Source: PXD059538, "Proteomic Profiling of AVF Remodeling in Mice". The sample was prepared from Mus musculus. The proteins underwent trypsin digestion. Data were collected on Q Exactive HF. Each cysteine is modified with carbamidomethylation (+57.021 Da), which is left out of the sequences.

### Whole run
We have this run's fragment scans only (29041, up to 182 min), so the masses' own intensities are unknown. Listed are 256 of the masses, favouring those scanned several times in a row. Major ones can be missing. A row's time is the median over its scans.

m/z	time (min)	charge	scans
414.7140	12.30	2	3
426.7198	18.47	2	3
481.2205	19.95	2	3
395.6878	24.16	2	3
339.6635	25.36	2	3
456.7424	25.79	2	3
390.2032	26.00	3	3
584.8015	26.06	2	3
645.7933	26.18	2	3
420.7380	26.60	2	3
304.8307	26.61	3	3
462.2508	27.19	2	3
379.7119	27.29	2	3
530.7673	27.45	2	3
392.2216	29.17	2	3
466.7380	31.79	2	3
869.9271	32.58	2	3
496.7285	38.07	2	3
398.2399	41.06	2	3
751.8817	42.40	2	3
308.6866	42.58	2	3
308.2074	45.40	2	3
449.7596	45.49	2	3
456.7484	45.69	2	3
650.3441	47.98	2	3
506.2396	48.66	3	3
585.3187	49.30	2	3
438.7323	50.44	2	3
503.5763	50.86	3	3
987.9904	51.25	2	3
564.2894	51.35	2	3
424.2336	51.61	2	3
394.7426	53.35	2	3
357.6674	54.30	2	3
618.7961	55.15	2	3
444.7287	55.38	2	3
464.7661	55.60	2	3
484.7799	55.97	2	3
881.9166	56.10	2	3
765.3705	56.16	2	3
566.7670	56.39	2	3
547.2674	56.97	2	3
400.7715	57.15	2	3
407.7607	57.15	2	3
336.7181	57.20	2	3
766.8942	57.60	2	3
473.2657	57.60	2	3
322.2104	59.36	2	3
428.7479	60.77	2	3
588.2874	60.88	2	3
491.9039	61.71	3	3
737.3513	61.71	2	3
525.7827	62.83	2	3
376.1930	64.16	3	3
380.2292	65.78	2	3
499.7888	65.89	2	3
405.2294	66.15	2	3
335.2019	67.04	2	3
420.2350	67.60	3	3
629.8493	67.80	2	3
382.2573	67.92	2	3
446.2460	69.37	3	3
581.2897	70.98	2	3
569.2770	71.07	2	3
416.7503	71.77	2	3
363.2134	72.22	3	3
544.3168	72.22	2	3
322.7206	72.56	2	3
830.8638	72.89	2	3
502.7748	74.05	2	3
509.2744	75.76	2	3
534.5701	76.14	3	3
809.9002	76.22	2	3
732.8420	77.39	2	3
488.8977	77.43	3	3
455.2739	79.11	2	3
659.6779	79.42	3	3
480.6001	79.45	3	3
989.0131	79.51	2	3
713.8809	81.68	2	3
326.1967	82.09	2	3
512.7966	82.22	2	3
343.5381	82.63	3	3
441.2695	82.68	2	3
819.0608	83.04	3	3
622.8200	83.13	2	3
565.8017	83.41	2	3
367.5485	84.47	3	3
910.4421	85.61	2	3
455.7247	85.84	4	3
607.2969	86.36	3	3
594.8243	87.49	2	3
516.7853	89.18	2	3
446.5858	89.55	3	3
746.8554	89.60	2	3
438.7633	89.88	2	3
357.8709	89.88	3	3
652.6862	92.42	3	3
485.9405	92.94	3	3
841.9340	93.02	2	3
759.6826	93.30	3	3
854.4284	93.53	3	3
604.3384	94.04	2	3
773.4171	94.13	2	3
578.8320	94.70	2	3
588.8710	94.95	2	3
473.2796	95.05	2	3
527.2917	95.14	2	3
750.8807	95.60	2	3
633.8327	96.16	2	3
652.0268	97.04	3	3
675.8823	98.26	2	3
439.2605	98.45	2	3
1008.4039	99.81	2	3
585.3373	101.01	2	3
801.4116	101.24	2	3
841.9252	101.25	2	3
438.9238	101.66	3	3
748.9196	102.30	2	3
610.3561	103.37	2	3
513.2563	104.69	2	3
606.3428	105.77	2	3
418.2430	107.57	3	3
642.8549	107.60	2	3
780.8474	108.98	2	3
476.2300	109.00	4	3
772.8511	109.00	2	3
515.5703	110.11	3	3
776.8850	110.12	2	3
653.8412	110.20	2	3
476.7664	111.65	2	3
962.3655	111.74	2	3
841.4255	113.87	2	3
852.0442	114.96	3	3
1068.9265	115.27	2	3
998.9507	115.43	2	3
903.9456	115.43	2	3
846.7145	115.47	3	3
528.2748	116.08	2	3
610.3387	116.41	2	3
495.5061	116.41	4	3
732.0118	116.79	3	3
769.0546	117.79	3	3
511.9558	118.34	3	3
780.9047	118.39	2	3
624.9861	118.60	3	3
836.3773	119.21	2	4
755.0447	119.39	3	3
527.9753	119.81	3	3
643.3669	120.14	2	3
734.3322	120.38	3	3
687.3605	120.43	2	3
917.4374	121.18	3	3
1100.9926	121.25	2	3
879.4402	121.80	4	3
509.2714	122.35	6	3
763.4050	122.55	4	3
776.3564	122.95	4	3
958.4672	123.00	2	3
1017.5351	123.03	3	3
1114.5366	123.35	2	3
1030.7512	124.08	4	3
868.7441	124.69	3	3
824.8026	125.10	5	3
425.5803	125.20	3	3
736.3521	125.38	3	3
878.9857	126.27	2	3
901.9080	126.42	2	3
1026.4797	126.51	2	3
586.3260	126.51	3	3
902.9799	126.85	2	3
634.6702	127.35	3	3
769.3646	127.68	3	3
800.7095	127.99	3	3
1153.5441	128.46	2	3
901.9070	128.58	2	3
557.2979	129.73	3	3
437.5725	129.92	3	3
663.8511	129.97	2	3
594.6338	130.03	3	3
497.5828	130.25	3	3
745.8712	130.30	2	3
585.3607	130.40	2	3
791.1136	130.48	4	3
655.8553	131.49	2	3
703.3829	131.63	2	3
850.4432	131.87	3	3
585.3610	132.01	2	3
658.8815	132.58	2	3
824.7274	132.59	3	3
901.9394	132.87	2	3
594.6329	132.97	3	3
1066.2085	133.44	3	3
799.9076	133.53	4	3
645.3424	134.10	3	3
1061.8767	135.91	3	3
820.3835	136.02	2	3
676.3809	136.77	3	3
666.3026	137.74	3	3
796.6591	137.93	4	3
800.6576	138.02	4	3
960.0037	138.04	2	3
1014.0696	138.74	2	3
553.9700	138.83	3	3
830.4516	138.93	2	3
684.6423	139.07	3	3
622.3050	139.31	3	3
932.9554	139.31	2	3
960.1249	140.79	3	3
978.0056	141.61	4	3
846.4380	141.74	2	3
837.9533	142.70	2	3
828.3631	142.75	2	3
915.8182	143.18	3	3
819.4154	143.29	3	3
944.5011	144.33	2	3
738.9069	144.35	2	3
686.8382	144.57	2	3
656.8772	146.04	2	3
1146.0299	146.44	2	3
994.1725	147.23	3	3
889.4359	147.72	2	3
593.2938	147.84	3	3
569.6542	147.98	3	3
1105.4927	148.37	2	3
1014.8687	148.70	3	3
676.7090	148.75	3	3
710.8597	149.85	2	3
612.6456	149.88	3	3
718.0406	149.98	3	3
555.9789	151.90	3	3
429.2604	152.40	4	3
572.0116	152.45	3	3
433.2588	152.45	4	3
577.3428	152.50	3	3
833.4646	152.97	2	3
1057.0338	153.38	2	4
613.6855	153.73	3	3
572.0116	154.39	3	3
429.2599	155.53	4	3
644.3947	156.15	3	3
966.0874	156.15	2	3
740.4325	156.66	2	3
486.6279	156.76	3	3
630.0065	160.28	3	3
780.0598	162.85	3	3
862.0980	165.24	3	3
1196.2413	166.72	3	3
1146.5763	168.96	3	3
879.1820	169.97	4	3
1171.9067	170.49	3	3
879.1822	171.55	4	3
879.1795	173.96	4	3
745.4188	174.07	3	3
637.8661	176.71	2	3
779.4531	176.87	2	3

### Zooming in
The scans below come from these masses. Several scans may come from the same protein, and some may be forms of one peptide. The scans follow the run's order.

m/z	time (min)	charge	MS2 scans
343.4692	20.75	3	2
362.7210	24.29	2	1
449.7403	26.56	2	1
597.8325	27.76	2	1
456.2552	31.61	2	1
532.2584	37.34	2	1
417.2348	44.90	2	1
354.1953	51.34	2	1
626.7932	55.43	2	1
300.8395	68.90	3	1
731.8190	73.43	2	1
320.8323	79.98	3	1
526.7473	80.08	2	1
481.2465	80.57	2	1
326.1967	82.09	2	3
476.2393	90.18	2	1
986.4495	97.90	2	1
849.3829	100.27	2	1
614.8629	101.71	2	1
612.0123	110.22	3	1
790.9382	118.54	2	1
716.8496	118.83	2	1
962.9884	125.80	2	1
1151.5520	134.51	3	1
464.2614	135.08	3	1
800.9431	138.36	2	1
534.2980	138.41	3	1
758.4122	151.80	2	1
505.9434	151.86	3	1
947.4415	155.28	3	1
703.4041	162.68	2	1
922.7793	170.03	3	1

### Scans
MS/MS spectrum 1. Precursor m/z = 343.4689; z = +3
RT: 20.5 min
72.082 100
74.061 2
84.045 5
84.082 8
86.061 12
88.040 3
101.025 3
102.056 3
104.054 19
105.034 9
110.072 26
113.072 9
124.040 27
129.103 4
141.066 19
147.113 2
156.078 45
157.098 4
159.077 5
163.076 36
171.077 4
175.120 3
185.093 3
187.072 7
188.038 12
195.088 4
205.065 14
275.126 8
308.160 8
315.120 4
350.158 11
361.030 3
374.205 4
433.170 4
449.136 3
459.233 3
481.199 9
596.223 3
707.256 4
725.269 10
Peak labels: 156.078 (y1 +H), 350.158 (y3 +GH), 481.199 (y4 +M), 596.223 (y5 +D), 725.269 (y6 +E), 157.098 (b2 +VG), 275.126 (y2-H2O), 707.256 (y6-H2O), 129.103 (a2), 195.088 (internal GH), 205.065 (internal GM(ox)), 449.136 (internal GM(ox)ED), 72.082 (immonium V), 84.045 (immonium E-H2O), 88.040 (immonium D), 102.056 (immonium E), 104.054 (immonium M), 110.072 (immonium H)
Best match: VGM(ox)EDMGHH
Conf.: 0.99

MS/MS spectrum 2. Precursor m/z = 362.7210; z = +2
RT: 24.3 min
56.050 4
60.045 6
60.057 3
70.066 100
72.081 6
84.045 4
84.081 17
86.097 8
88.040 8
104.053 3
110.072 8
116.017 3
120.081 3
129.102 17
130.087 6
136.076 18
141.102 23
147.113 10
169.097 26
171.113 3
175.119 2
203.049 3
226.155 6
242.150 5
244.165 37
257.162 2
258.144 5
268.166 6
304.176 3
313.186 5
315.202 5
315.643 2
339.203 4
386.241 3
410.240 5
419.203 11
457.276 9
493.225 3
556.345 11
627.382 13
Peak labels: 147.113 (y1 +K), 244.165 (y2 +P), 315.202 (y3 +A), 386.241 (y4 +A), 457.276 (y5 +A), 556.345 (y6 +V), 627.382 (y7 +A), 169.097 (b2 +PA), 268.166 (b3 +V), 339.203 (b4 +A), 410.240 (b5 +A), 129.102 (y1-H2O), 130.087 (y1-NH3), 226.155 (y2-H2O), 141.102 (a2), 171.113 (internal AV), 242.150 (internal AVA), 313.186 (internal AVAA), 70.066 (immonium P), 72.081 (immonium V), 84.081 (immonium K-NH3)
Best match: PAVAAAPK
Conf.: 0.90

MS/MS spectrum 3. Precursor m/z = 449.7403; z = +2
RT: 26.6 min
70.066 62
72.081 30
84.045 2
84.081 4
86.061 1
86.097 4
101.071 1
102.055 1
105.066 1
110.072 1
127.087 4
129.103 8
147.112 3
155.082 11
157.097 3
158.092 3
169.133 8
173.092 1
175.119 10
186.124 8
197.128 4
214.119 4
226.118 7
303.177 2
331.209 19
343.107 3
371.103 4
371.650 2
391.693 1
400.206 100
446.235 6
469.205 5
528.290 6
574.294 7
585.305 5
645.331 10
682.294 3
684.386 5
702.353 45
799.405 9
Peak labels: 175.119 (y1 +R), 331.209 (y3 +GV), 446.235 (y4 +D), 574.294 (y5 +Q), 645.331 (y6 +A), 702.353 (y7 +G), 799.405 (y8 +P), 400.206 (y8²⁺), 197.128 (b2 +VP), 158.092 (y1-NH3), 391.693 (y8-NH3²⁺), 169.133 (a2), 127.087 (internal PG-CO), 129.103 (internal GV-CO), 155.082 (internal PG), 157.097 (internal GV), 226.118 (internal PGA), 469.205 (internal PGAQD), 70.066 (immonium P), 72.081 (immonium V), 84.045 (immonium Q-NH3), 101.071 (immonium Q)
Best match: VPGAQDGVR
Conf.: 0.99

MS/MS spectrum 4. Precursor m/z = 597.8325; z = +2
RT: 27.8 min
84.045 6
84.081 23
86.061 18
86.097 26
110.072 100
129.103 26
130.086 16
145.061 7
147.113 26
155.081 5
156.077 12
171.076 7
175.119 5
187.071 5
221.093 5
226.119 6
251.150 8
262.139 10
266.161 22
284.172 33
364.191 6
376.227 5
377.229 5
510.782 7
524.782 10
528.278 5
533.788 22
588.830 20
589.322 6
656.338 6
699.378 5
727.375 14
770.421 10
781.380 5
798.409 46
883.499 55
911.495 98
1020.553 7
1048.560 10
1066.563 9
Peak labels: 147.113 (y1 +K), 284.172 (y2 +H), 528.278 (b4), 656.338 (b5 +Q), 727.375 (b6 +A), 364.191 (b6²⁺), 798.409 (b7 +A), 911.495 (b8 +L), 1048.560 (b9 +H), 524.782 (b9²⁺), 129.103 (y1-H2O), 130.086 (y1-NH3), 266.161 (y2-H2O), 1020.553 (y9-H2O), 510.782 (y9-H2O²⁺), 781.380 (b7-NH3), 699.378 (a6), 770.421 (a7), 883.499 (a8), 588.830 (p-H2O²⁺), 589.322 (p-NH3²⁺), 251.150 (internal LH), 84.045 (immonium E-H2O), 84.081 (immonium K-NH3), 86.097 (immonium L/I), 110.072 (immonium H)
Best match: RLEEQAALHK
Conf.: 0.99

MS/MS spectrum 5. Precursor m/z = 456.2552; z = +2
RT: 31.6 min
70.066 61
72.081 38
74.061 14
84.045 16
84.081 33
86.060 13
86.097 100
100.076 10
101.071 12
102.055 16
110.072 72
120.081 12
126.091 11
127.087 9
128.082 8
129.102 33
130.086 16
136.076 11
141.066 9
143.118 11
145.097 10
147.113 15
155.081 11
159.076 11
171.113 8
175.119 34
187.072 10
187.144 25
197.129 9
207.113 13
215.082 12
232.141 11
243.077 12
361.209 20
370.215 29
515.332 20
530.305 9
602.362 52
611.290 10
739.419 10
Peak labels: 175.119 (y1 +R), 515.332 (y5), 602.362 (y6 +S), 739.419 (y7 +H), 370.215 (y7²⁺), 361.209 (y7-H2O²⁺), 155.081 (b2-H2O), 145.097 (a2), 143.118 (internal GL-CO), 171.113 (internal GL), 74.061 (immonium T), 86.097 (immonium L/I), 110.072 (immonium H)
Best match: ATHSGLGLR
Conf.: 0.99

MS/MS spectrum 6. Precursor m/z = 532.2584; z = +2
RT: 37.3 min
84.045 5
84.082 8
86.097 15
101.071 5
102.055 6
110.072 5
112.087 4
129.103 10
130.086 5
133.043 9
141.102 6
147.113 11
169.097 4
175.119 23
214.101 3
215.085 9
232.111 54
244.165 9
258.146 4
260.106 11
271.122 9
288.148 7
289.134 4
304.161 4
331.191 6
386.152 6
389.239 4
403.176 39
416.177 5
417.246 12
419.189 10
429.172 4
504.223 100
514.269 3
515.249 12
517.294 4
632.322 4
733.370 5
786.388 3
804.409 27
Peak labels: 147.113 (y1 +K), 389.239 (y3 +LE), 517.294 (y4 +Q), 632.322 (y5 +D), 733.370 (y6 +T), 804.409 (y7 +A), 260.106 (b2 +CV), 129.103 (y1-H2O), 130.086 (y1-NH3), 258.146 (y2-H2O), 786.388 (y7-H2O), 133.043 (a1), 232.111 (a2), 416.177 (internal ATDQ), 84.045 (immonium E-H2O), 84.082 (immonium K-NH3), 86.097 (immonium L/I), 101.071 (immonium Q), 102.055 (immonium E)
Best match: CVATDQLEK
Conf.: 0.99

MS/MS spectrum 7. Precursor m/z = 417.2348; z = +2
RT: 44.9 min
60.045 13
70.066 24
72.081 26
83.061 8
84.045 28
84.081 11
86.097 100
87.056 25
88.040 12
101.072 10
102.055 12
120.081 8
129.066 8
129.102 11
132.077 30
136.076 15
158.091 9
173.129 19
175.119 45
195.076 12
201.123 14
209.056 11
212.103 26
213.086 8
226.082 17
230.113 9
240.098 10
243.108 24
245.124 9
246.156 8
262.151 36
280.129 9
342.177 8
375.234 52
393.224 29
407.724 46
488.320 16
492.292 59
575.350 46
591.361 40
Peak labels: 175.119 (y1 +R), 246.156 (y2 +A), 393.224 (y3 +F), 492.292 (y4 +V), 591.361 (y5 +V), 243.108 (b2 +NQ), 342.177 (b3 +V), 158.091 (y1-NH3), 226.082 (b2-NH3), 87.056 (a1), 72.081 (immonium V), 84.045 (immonium Q-NH3), 101.072 (immonium Q), 120.081 (immonium F)
Best match: NQVVFAR
Conf.: 0.99

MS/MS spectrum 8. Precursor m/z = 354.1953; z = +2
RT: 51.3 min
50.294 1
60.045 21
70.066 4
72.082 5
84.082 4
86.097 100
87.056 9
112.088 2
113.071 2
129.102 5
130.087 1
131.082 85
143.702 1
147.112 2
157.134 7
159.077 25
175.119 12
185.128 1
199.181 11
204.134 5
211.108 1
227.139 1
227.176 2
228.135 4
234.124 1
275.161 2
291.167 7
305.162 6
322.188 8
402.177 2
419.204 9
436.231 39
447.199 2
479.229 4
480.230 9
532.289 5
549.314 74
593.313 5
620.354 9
Peak labels: 175.119 (y1 +R), 322.188 (y2 +F), 549.314 (y5 +GIG), 275.161 (y5²⁺), 620.354 (y6 +A), 159.077 (b2 +SA), 305.162 (y2-NH3), 532.289 (y5-NH3), 60.045 (a1), 131.082 (a2), 228.135 (internal GIG), 86.097 (immonium L/I), 112.088 (immonium R-NH3)
Best match: SAGIGFR
Conf.: 0.60
Other possibilities: SAIGGFR, 0.30; anything else, 0.10
The order of two neighbouring residues is in doubt.

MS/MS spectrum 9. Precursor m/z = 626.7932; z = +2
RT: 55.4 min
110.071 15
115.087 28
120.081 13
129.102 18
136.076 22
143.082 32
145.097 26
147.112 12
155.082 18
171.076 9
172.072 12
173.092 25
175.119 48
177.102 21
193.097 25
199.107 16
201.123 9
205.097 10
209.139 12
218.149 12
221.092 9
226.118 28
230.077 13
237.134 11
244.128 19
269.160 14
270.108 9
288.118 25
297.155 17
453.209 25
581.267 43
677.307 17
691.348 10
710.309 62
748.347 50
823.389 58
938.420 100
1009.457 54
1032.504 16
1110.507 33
Peak labels: 175.119 (y1 +R), 453.209 (y3 +YD), 581.267 (y4 +Q), 710.309 (y5 +E), 823.389 (y6 +L), 938.420 (y7 +D), 1009.457 (y8 +A), 1110.507 (y9 +T), 143.082 (b2 +AA), 244.128 (b3 +T), 226.118 (b3-H2O), 297.155 (b4-H2O), 115.087 (a2), 145.097 (internal AT-CO), 155.082 (internal AT-H2O), 173.092 (internal AT), 270.108 (internal TAD-H2O), 288.118 (internal TAD), 136.076 (immonium Y)
Best match: AATADLEQYDR
Conf.: 0.99

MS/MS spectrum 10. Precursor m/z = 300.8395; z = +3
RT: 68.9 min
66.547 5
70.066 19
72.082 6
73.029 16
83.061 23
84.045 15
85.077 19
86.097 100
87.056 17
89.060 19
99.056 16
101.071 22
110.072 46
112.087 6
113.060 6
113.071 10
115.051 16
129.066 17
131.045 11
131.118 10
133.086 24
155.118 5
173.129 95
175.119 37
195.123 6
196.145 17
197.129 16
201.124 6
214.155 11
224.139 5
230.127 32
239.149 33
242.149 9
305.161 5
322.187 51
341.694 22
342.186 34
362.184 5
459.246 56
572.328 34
Peak labels: 175.119 (y1 +R), 322.187 (y2 +F), 459.246 (y3 +H), 230.127 (y3²⁺), 572.328 (y4 +L), 201.124 (b2 +SL), 305.161 (y2-NH3), 342.186 (y5-NH3²⁺), 173.129 (a2), 214.155 (internal LQ-CO), 242.149 (internal LQ), 84.045 (immonium Q-NH3), 86.097 (immonium L/I), 101.071 (immonium Q), 110.072 (immonium H), 112.087 (immonium R-NH3)
Best match: SLQLHFR
Conf.: 0.99

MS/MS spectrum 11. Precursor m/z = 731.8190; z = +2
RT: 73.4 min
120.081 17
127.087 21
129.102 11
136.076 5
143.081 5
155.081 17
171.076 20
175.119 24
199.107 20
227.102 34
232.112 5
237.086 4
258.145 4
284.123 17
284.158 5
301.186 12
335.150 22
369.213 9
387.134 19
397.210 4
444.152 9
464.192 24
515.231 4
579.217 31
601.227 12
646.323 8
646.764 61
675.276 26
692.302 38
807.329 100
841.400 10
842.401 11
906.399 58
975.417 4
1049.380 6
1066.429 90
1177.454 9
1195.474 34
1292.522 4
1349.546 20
Peak labels: 175.119 (y1 +R), 335.150 (y2 +C), 464.192 (y3 +E), 579.217 (y4 +D), 692.302 (y5 +I), 807.329 (y6 +D), 906.399 (y7 +V), 1066.429 (y8 +C), 1195.474 (y9 +E), 1292.522 (y10 +P), 646.764 (y10²⁺), 1349.546 (y11 +G), 675.276 (y11²⁺), 397.210 (b4), 1177.454 (y9-H2O), 369.213 (a4), 127.087 (internal GP-CO), 155.081 (internal GP), 199.107 (internal PE-CO), 227.102 (internal PE), 284.123 (internal GPE), 387.134 (internal PEC), 444.152 (internal GPEC), 601.227 (internal PECVD)
Best match: IGPECVDIDECR
Conf.: 0.99

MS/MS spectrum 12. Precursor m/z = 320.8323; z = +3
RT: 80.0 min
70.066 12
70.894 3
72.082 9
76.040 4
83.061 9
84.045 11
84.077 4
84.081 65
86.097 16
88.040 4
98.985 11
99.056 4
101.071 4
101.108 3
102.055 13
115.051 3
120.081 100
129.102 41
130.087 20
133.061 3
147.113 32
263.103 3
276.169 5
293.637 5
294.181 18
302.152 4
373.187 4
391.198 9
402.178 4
Peak labels: 147.113 (y1 +K), 294.181 (y2 +F), 276.169 (b2 +KF), 391.198 (b3 +D), 129.102 (y1-H2O), 130.087 (y1-NH3), 373.187 (b3-H2O), 101.108 (a1), 263.103 (internal FD), 84.045 (immonium E-H2O), 84.081 (immonium K-NH3), 88.040 (immonium D), 102.055 (immonium E), 120.081 (immonium F)
Best match: KFDEFFK
Conf.: 0.90

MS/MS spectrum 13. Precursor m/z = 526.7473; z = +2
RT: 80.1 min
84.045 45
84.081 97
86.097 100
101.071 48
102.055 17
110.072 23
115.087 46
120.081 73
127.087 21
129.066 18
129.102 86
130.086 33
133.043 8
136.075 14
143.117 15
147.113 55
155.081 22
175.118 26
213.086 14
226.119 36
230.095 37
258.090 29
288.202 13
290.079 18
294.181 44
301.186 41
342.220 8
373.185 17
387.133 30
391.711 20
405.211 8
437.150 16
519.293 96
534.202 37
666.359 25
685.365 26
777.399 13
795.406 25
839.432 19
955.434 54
Peak labels: 147.113 (y1 +K), 294.181 (y2 +F), 519.293 (y4 +PQ), 666.359 (y5 +F), 795.406 (y6 +E), 955.434 (y7 +C), 258.090 (b2 +PC), 387.133 (b3 +E), 534.202 (b4 +F), 129.102 (y1-H2O), 130.086 (y1-NH3), 405.211 (y3-NH3), 777.399 (y6-H2O), 230.095 (a2), 226.119 (internal PQ), 290.079 (internal CE), 373.185 (internal FPQ), 437.150 (internal CEF), 84.045 (immonium E-H2O), 84.081 (immonium K-NH3), 101.071 (immonium Q), 102.055 (immonium E), 120.081 (immonium F), 133.043 (immonium C(cam))
Best match: PCEFPQFK
Conf.: 0.99

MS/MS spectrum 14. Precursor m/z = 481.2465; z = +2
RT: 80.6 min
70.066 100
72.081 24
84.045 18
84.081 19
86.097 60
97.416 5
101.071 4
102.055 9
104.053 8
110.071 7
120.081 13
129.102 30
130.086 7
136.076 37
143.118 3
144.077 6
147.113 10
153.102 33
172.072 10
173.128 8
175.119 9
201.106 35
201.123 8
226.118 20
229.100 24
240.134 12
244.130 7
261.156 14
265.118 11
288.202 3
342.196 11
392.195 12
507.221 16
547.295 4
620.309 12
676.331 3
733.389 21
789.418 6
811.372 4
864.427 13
Peak labels: 147.113 (y1 +K), 261.156 (y2 +N), 392.195 (y3 +M), 507.221 (y4 +D), 620.309 (y5 +I), 733.389 (y6 +L), 864.427 (y7 +M), 229.100 (b2 +PM), 129.102 (y1-H2O), 130.086 (y1-NH3), 244.130 (y2-NH3), 201.106 (a2), 70.066 (immonium P), 84.081 (immonium K-NH3), 86.097 (immonium L/I), 104.053 (immonium M)
Best match: PMLIDMNK
Conf.: 0.99

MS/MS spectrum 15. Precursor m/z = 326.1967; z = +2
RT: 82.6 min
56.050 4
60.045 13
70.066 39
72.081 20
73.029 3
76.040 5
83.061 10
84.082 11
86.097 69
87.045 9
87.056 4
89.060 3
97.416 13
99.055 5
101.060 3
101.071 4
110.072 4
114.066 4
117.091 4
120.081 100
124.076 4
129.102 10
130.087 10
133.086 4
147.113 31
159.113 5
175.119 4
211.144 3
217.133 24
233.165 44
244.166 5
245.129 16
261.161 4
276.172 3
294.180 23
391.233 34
Peak labels: no assignments
Best match: no reliable match

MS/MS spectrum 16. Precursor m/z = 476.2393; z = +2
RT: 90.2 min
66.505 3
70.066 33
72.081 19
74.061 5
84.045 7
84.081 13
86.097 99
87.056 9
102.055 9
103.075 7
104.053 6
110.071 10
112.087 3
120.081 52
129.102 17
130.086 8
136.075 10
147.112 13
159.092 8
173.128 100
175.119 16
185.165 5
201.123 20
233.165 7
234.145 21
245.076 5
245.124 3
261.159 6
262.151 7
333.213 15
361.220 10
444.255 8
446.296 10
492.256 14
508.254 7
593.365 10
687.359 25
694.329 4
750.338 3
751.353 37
Peak labels: 175.119 (y1 +R), 262.151 (y2 +S), 361.220 (y3 +V), 508.254 (y4 +M(ox)), 694.329 (y5 +W), 751.353 (y6 +G), 201.123 (b2 +SL), 245.124 (y2-NH3), 444.255 (y4-CH4SO), 687.359 (y6-CH4SO), 173.128 (a2), 72.081 (immonium V), 86.097 (immonium L/I), 104.053 (immonium M), 112.087 (immonium R-NH3), 159.092 (immonium W)
Best match: SLGWM(ox)VSR
Conf.: 0.98

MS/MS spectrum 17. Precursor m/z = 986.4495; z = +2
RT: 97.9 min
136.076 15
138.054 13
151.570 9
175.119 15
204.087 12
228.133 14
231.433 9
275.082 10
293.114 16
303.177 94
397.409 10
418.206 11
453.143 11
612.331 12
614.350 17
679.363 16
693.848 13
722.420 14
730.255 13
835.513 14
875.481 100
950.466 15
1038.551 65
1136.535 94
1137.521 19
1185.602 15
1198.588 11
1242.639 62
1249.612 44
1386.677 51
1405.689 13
Peak labels: 679.363 (y7), 875.481 (y9 +PV), 1038.551 (y10 +Y), 1185.602 (y11 +F), 1242.639 (y12 +G), 1405.689 (y13 +Y), 293.114 (b2 +YE), 453.143 (b3 +C), 730.255 (b5 +NY), 136.076 (immonium Y)
Best match: YECNYGFYPVTGSTVSK
Conf.: 0.90

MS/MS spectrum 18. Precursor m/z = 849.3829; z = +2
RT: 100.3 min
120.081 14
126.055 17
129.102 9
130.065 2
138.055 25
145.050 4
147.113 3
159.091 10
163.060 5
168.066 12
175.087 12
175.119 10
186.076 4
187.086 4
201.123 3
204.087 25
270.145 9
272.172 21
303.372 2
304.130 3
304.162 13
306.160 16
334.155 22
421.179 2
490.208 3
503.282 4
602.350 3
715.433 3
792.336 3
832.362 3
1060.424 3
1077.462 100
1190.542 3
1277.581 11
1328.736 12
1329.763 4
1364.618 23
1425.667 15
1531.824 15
Peak labels: 175.119 (y1 +R), 304.162 (y2 +E), 792.336 (y6), 1077.462 (y9 +PST), 1190.542 (y10 +L), 1277.581 (y11 +S), 1364.618 (y12 +S), 334.155 (b2 +FW), 490.208 (b4-H2O), 306.160 (a2), 201.123 (internal SL), 120.081 (immonium F), 159.091 (immonium W)
Best match: FWSSLPSTVCNDER
Conf.: 0.99

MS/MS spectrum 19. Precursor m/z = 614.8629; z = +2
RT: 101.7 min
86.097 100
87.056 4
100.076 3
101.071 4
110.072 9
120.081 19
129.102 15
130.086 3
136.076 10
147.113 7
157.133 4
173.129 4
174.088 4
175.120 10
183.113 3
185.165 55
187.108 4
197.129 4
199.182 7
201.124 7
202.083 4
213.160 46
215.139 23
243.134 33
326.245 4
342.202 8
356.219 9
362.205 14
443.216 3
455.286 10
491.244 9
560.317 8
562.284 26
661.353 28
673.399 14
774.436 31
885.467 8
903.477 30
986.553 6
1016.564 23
Peak labels: 147.113 (y1 +K), 362.205 (y3 +NT), 491.244 (y4 +E), 562.284 (y5 +A), 661.353 (y6 +V), 774.436 (y7 +I), 903.477 (y8 +E), 1016.564 (y9 +I), 213.160 (b2 +LV), 326.245 (b3 +I), 455.286 (b4 +E), 129.102 (y1-H2O), 130.086 (y1-NH3), 885.467 (y8-H2O), 185.165 (a2), 215.139 (internal IE-CO), 243.134 (internal IE), 342.202 (internal VIE), 356.219 (internal IEI), 86.097 (immonium L/I), 87.056 (immonium N)
Best match: LVIEIVAENTK
Conf.: 0.99

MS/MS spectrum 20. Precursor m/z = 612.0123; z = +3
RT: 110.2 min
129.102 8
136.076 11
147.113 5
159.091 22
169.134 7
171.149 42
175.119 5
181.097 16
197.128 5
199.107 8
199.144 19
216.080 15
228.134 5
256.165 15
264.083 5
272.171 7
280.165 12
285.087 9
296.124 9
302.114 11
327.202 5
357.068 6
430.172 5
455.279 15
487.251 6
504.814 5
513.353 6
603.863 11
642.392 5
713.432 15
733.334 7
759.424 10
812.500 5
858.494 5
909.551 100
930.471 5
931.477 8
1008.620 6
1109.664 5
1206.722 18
Peak labels: 175.119 (y1 +R), 272.171 (y2 +P), 513.353 (y4 +IK), 642.392 (y5 +E), 713.432 (y6 +A), 812.500 (y7 +V), 909.551 (y8 +P), 455.279 (y8²⁺), 1008.620 (y9 +V), 504.814 (y9²⁺), 1109.664 (y10 +T), 1206.722 (y11 +P), 603.863 (y11²⁺), 199.144 (b2 +VV), 256.165 (b3 +G), 327.202 (b4 +A), 171.149 (a2), 169.134 (internal VP-CO), 181.097 (internal PT-H2O), 197.128 (internal VP), 199.107 (internal PT), 228.134 (internal VGA), 302.114 (internal WD), 430.172 (internal GAWD), 159.091 (immonium W)
Best match: VVGAWDPTVPVAEIKPR
Conf.: 0.99

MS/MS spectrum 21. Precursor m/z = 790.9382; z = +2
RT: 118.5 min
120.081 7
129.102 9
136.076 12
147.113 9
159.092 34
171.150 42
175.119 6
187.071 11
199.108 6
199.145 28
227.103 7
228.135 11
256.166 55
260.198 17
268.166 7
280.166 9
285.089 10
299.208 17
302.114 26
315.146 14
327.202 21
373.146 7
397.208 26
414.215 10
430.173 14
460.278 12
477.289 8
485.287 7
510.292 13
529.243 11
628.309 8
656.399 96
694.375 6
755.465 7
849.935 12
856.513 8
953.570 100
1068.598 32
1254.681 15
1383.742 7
Compared with scan 20, this peptide measures about 253.15 Da lighter. Shared peaks include scan 20's b2, b3 and b4. Shifted by that mass: scan 20's y4 to 260.198 (y2 here), y6 to 460.278 (y4 here), y8 to 656.399 (y6 here), y9 to 755.465 (y7 here), y10 to 856.513 (y8 here).
Peak labels: 147.113 (y1 +K), 260.198 (y2 +I), 460.278 (y4 +AE), 656.399 (y6 +PV), 755.465 (y7 +V), 856.513 (y8 +T), 953.570 (y9 +P), 477.289 (y9²⁺), 1068.598 (y10 +D), 1254.681 (y11 +W), 199.145 (b2 +VV), 256.166 (b3 +G), 327.202 (b4 +A), 628.309 (b6 +WD), 129.102 (y1-H2O), 171.150 (a2), 299.208 (a4), 199.108 (internal PT), 228.135 (internal VGA), 268.166 (internal PVA), 302.114 (internal WD), 315.146 (internal GAW), 397.208 (internal PVAE), 414.215 (internal VGAW), 430.173 (internal GAWD), 510.292 (internal PVAEI), 159.092 (immonium W)
Best match: VVGAWDPTVPVAEIK
Conf.: 0.99

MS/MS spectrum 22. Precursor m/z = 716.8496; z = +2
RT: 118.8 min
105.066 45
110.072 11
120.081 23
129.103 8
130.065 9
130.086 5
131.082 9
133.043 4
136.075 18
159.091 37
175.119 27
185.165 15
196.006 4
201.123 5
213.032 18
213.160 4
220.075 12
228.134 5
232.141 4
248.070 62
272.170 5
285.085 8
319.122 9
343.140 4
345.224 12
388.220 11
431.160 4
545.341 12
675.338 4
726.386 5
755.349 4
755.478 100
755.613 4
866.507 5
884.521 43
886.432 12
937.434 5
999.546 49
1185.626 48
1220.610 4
Peak labels: 175.119 (y1 +R), 345.224 (y3 +AV), 545.341 (y5 +SI), 755.478 (y7 +PL), 884.521 (y8 +E), 999.546 (y9 +D), 1185.626 (y10 +W), 248.070 (b2 +SC), 866.507 (y8-H2O), 220.075 (a2), 201.123 (internal LS), 431.160 (internal WDE), 133.043 (immonium C(cam)), 159.091 (immonium W)
Best match: SCWDEPLSIAVR
Conf.: 0.99

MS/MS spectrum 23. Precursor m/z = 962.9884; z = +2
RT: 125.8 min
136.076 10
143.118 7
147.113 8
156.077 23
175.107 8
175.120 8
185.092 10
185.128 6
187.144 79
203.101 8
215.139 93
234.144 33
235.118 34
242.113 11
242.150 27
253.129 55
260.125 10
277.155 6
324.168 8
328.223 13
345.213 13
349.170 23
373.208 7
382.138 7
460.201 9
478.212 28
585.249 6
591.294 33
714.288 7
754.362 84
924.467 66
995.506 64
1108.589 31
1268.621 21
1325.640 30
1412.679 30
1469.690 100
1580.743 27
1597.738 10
Peak labels: 147.113 (y1 +K), 234.144 (y2 +S), 349.170 (y3 +D), 478.212 (y4 +E), 591.294 (y5 +L), 754.362 (y6 +Y), 924.467 (y8 +GI), 995.506 (y9 +A), 1108.589 (y10 +L), 1268.621 (y11 +C), 1325.640 (y12 +G), 1412.679 (y13 +S), 1469.690 (y14 +G), 1597.738 (y15 +Q), 215.139 (b2 +TL), 328.223 (b3 +L), 460.201 (y4-H2O), 1580.743 (y15-NH3), 187.144 (a2), 185.128 (internal LA), 242.150 (internal LQ), 277.155 (internal IY), 136.076 (immonium Y)
Best match: TLLQGSGCLAGIYLEDSK
Conf.: 0.99

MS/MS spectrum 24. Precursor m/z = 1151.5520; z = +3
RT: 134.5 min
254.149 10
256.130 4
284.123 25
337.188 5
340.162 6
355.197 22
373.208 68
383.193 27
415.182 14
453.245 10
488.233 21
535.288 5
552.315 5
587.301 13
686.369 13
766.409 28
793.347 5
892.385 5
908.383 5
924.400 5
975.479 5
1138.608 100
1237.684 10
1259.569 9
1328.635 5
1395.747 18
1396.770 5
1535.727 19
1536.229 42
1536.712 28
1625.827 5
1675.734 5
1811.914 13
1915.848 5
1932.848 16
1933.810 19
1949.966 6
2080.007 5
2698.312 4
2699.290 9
Peak labels: no assignments
Best match: not identified

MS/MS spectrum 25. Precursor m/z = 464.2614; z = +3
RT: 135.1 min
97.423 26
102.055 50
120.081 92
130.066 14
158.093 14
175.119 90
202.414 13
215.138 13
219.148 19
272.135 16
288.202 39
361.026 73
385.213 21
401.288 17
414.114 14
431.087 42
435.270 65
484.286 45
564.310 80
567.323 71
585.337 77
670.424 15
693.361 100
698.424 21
Peak labels: 175.119 (y1 +R), 288.202 (y2 +L), 435.270 (y3 +F), 564.310 (y4 +E), 693.361 (y5 +E), 272.135 (b2 +DR), 385.213 (b3 +L), 484.286 (b4 +V), 585.337 (b5 +T), 698.424 (b6 +L), 158.093 (y1-NH3), 567.323 (b5-H2O), 670.424 (a6), 215.138 (internal TL), 102.055 (immonium E), 120.081 (immonium F)
Best match: DRLVTLEEFLR
Conf.: 0.99

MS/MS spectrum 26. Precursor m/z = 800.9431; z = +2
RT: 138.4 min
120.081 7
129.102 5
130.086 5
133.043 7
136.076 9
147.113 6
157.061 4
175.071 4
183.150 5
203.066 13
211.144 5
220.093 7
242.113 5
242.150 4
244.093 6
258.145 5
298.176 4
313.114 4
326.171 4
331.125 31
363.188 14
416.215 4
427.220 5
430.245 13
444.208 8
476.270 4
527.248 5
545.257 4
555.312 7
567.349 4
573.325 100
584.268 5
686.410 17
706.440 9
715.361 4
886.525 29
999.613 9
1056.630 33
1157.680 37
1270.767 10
Peak labels: 147.113 (y1 +K), 363.188 (y3 +SE), 476.270 (y4 +L), 573.325 (y5 +P), 686.410 (y6 +L), 886.525 (y8 +SL), 999.613 (y9 +L), 1056.630 (y10 +G), 1157.680 (y11 +T), 1270.767 (y12 +L), 203.066 (b2 +SD), 331.125 (b3 +Q), 444.208 (b4 +L), 545.257 (b5 +T), 715.361 (b7 +GL), 129.102 (y1-H2O), 130.086 (y1-NH3), 258.145 (y2-H2O), 555.312 (y5-H2O), 313.114 (b3-H2O), 527.248 (b5-H2O), 584.268 (b6-H2O), 175.071 (a2), 416.215 (a4), 183.150 (internal LP-CO), 211.144 (internal LP), 242.150 (internal QL), 244.093 (internal DQ), 298.176 (internal PLS), 427.220 (internal PLSE)
Best match: SDQLTGLSLLPLSEK
Conf.: 0.99

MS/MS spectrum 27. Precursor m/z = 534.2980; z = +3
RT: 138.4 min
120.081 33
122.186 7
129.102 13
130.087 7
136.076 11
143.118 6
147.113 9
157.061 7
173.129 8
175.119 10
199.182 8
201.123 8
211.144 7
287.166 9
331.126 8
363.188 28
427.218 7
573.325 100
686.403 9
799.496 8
The same neutral mass as scan 26, in a different charge state and at about the same time. Shared peaks include scan 26's b3, y1, y3, y5 and y6.
Peak labels: 147.113 (y1 +K), 363.188 (y3 +SE), 573.325 (y5 +PL), 287.166 (y5²⁺), 686.403 (y6 +L), 799.496 (y7 +L), 331.126 (b3 +SDQ), 129.102 (y1-H2O), 130.087 (y1-NH3), 173.129 (internal LS-CO), 201.123 (internal LS), 211.144 (internal LP), 427.218 (internal PLSE)
Best match: SDQLTGLSLLPLSEK
Conf.: 0.90

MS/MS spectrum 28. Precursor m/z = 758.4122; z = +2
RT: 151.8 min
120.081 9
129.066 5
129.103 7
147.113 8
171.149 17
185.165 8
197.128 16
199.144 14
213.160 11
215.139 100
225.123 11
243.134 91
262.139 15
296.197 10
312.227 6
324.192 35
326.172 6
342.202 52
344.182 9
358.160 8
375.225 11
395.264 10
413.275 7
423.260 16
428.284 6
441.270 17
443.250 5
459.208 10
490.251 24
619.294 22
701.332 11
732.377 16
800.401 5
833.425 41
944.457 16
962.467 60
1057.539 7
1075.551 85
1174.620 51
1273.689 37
Peak labels: 147.113 (y1 +K), 262.139 (y2 +D), 375.225 (y3 +I), 490.251 (y4 +D), 619.294 (y5 +E), 732.377 (y6 +L), 833.425 (y7 +T), 962.467 (y8 +E), 1075.551 (y9 +L), 1174.620 (y10 +V), 1273.689 (y11 +V), 243.134 (b2 +EI), 342.202 (b3 +V), 441.270 (b4 +V), 129.103 (y1-H2O), 944.457 (y8-H2O), 1057.539 (y9-H2O), 225.123 (b2-H2O), 324.192 (b3-H2O), 423.260 (b4-H2O), 215.139 (a2), 413.275 (a4), 171.149 (internal VV-CO), 185.165 (internal IV-CO), 199.144 (internal VV), 213.160 (internal IV), 312.227 (internal IVV), 326.172 (internal LET-H2O), 344.182 (internal LET), 358.160 (internal LED), 443.250 (internal VLET), 459.208 (internal TLED)
Best match: EIVVLETLEDIDK
Conf.: 0.99

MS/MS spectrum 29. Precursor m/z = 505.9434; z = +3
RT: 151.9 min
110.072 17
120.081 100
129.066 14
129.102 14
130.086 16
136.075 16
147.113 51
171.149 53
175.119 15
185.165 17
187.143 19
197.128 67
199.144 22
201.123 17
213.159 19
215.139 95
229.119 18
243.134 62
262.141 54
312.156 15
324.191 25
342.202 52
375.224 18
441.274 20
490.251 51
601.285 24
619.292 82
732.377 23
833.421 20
Same neutral mass as scan 28, in a different charge state and at about the same time. Recurring here: that scan's b4, y1, y2, y3, y4, y5, y6 and y7.
Peak labels: 147.113 (y1 +K), 262.141 (y2 +D), 375.224 (y3 +I), 490.251 (y4 +D), 619.292 (y5 +E), 732.377 (y6 +L), 833.421 (y7 +T), 243.134 (b2 +EI), 342.202 (b3 +V), 441.274 (b4 +V), 129.102 (y1-H2O), 130.086 (y1-NH3), 601.285 (y5-H2O), 324.191 (b3-H2O), 215.139 (a2), 171.149 (internal VV-CO), 185.165 (internal IV-CO), 199.144 (internal VV), 201.123 (internal DI-CO), 213.159 (internal IV), 229.119 (internal DI)
Best match: EIVVLETLEDIDK
Conf.: 0.99

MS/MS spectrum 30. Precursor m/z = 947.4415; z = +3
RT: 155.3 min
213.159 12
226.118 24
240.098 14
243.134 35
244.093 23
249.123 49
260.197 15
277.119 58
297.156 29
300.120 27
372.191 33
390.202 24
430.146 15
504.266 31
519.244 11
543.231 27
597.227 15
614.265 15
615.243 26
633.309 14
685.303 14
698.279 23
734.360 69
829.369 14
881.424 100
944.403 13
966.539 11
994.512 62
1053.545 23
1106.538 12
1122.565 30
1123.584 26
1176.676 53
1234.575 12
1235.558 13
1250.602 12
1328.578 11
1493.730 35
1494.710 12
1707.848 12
Peak labels: 260.197 (y2 +LK), 504.266 (y4 +DE), 633.309 (y5 +E), 734.360 (y6 +T), 881.424 (y7 +F), 994.512 (y8 +L), 1122.565 (y9 +Q), 1707.848 (y14), 277.119 (b2 +EF), 390.202 (b3 +L), 519.244 (b4 +E), 372.191 (b3-H2O), 249.123 (a2), 243.134 (internal LE), 244.093 (internal DQ), 300.120 (internal PDS), 615.243 (internal PDSWE)
Best match: EFLEPDSWETLDQQQLFTEDELK
Conf.: 0.99

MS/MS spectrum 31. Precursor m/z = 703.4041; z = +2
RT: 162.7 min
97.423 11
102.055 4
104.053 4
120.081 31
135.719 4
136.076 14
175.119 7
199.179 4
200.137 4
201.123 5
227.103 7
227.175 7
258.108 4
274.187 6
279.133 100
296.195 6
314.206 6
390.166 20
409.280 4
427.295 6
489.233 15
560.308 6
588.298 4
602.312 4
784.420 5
Peak labels: no assignments
Best match: no confident match

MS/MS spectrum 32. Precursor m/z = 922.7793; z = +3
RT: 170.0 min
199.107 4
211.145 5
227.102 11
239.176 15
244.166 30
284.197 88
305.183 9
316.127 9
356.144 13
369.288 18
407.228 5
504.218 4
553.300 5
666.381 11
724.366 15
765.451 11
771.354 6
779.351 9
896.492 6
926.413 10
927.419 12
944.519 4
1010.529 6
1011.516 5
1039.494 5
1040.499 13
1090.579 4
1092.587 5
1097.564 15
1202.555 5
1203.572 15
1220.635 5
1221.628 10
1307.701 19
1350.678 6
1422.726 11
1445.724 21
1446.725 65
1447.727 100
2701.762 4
Peak labels: 305.183 (y3 +SAK), 553.300 (y5 +TF), 666.381 (y6 +L), 765.451 (y7 +V), 896.492 (y8 +M), 1010.529 (y9 +N), 1097.564 (y10 +S), 1307.701 (y12 +PL), 1422.726 (y13 +D), 316.127 (b2 +WE), 771.354 (b6)
Best match: WENPLMGWASTADPLSNMVLTFSAK
Conf.: 0.90

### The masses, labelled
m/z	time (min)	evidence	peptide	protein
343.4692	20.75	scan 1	VGM(ox)EDMGHH	Tinagl1
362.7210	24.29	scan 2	PAVAAAPK	-
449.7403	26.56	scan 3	VPGAQDGVR	Plec
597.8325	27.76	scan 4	RLEEQAALHK	Plec
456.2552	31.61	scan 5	ATHSGLGLR	Nrp1
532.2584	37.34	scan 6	CVATDQLEK	Cfh
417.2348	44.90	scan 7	NQVVFAR	Erp44
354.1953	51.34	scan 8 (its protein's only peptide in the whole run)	SAGIGFR (uncertain)	Siae, if the peptide is right (rests on one peptide)
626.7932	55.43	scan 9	AATADLEQYDR	Nucb2
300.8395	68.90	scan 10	SLQLHFR	Itga5
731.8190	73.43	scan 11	IGPECVDIDECR	Efemp2
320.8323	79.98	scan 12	KFDEFFK	Gpc4
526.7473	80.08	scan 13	PCEFPQFK	Cfh
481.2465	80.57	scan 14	PMLIDMNK	Plec
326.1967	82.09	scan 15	unknown	-
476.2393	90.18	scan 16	SLGWM(ox)VSR	Lgals3bp
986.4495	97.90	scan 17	YECNYGFYPVTGSTVSK	Cfh
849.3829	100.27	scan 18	FWSSLPSTVCNDER	Gpc4
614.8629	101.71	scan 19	LVIEIVAENTK	Igtp
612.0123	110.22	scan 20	VVGAWDPTVPVAEIKPR	Gpx7
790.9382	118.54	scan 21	VVGAWDPTVPVAEIK	Gpx7
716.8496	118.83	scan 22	SCWDEPLSIAVR	Acot2 (or a close relative)
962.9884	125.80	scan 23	TLLQGSGCLAGIYLEDSK	Plec
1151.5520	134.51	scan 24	unknown	-
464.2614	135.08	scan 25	DRLVTLEEFLR	Nucb2
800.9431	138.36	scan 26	SDQLTGLSLLPLSEK	Plec
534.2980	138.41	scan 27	SDQLTGLSLLPLSEK	Plec
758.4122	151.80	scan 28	EIVVLETLEDIDK	Rcn1
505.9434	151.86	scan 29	EIVVLETLEDIDK	Rcn1
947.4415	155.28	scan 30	EFLEPDSWETLDQQQLFTEDELK	Nucb2
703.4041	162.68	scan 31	unknown	-
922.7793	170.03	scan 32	WENPLMGWASTADPLSNMVLTFSAK	Ndufs4

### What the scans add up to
- Scans 3, 4, 14, 23, 26 and 27: 5 peptides of Plectin (Plec, Q9QXS1). These scans cover residues 350-357, 413-421, 2024-2033, 3345-3359 and 3493-3510 of its 4691 residues.
- Scans 6, 13 and 17: 3 peptides of Complement factor H (Cfh, P06909). These scans cover residues 292-308, 324-331 and 743-751 of its 1234 residues.
- Scans 9, 25 and 30: 3 peptides of Nucleobindin-2 (Nucb2, P81117). These scans cover residues 161-171, 310-320 and 326-348 of its 420 residues.
- Scans 12 and 18: 2 peptides of Glypican-4 (Gpc4, P51655). These scans cover residues 104-110 and 399-412 of its 557 residues.
- Scans 20 and 21: 2 peptides of Glutathione peroxidase 7 (Gpx7, Q99LJ6). These scans cover residues 154-170 of its 186 residues.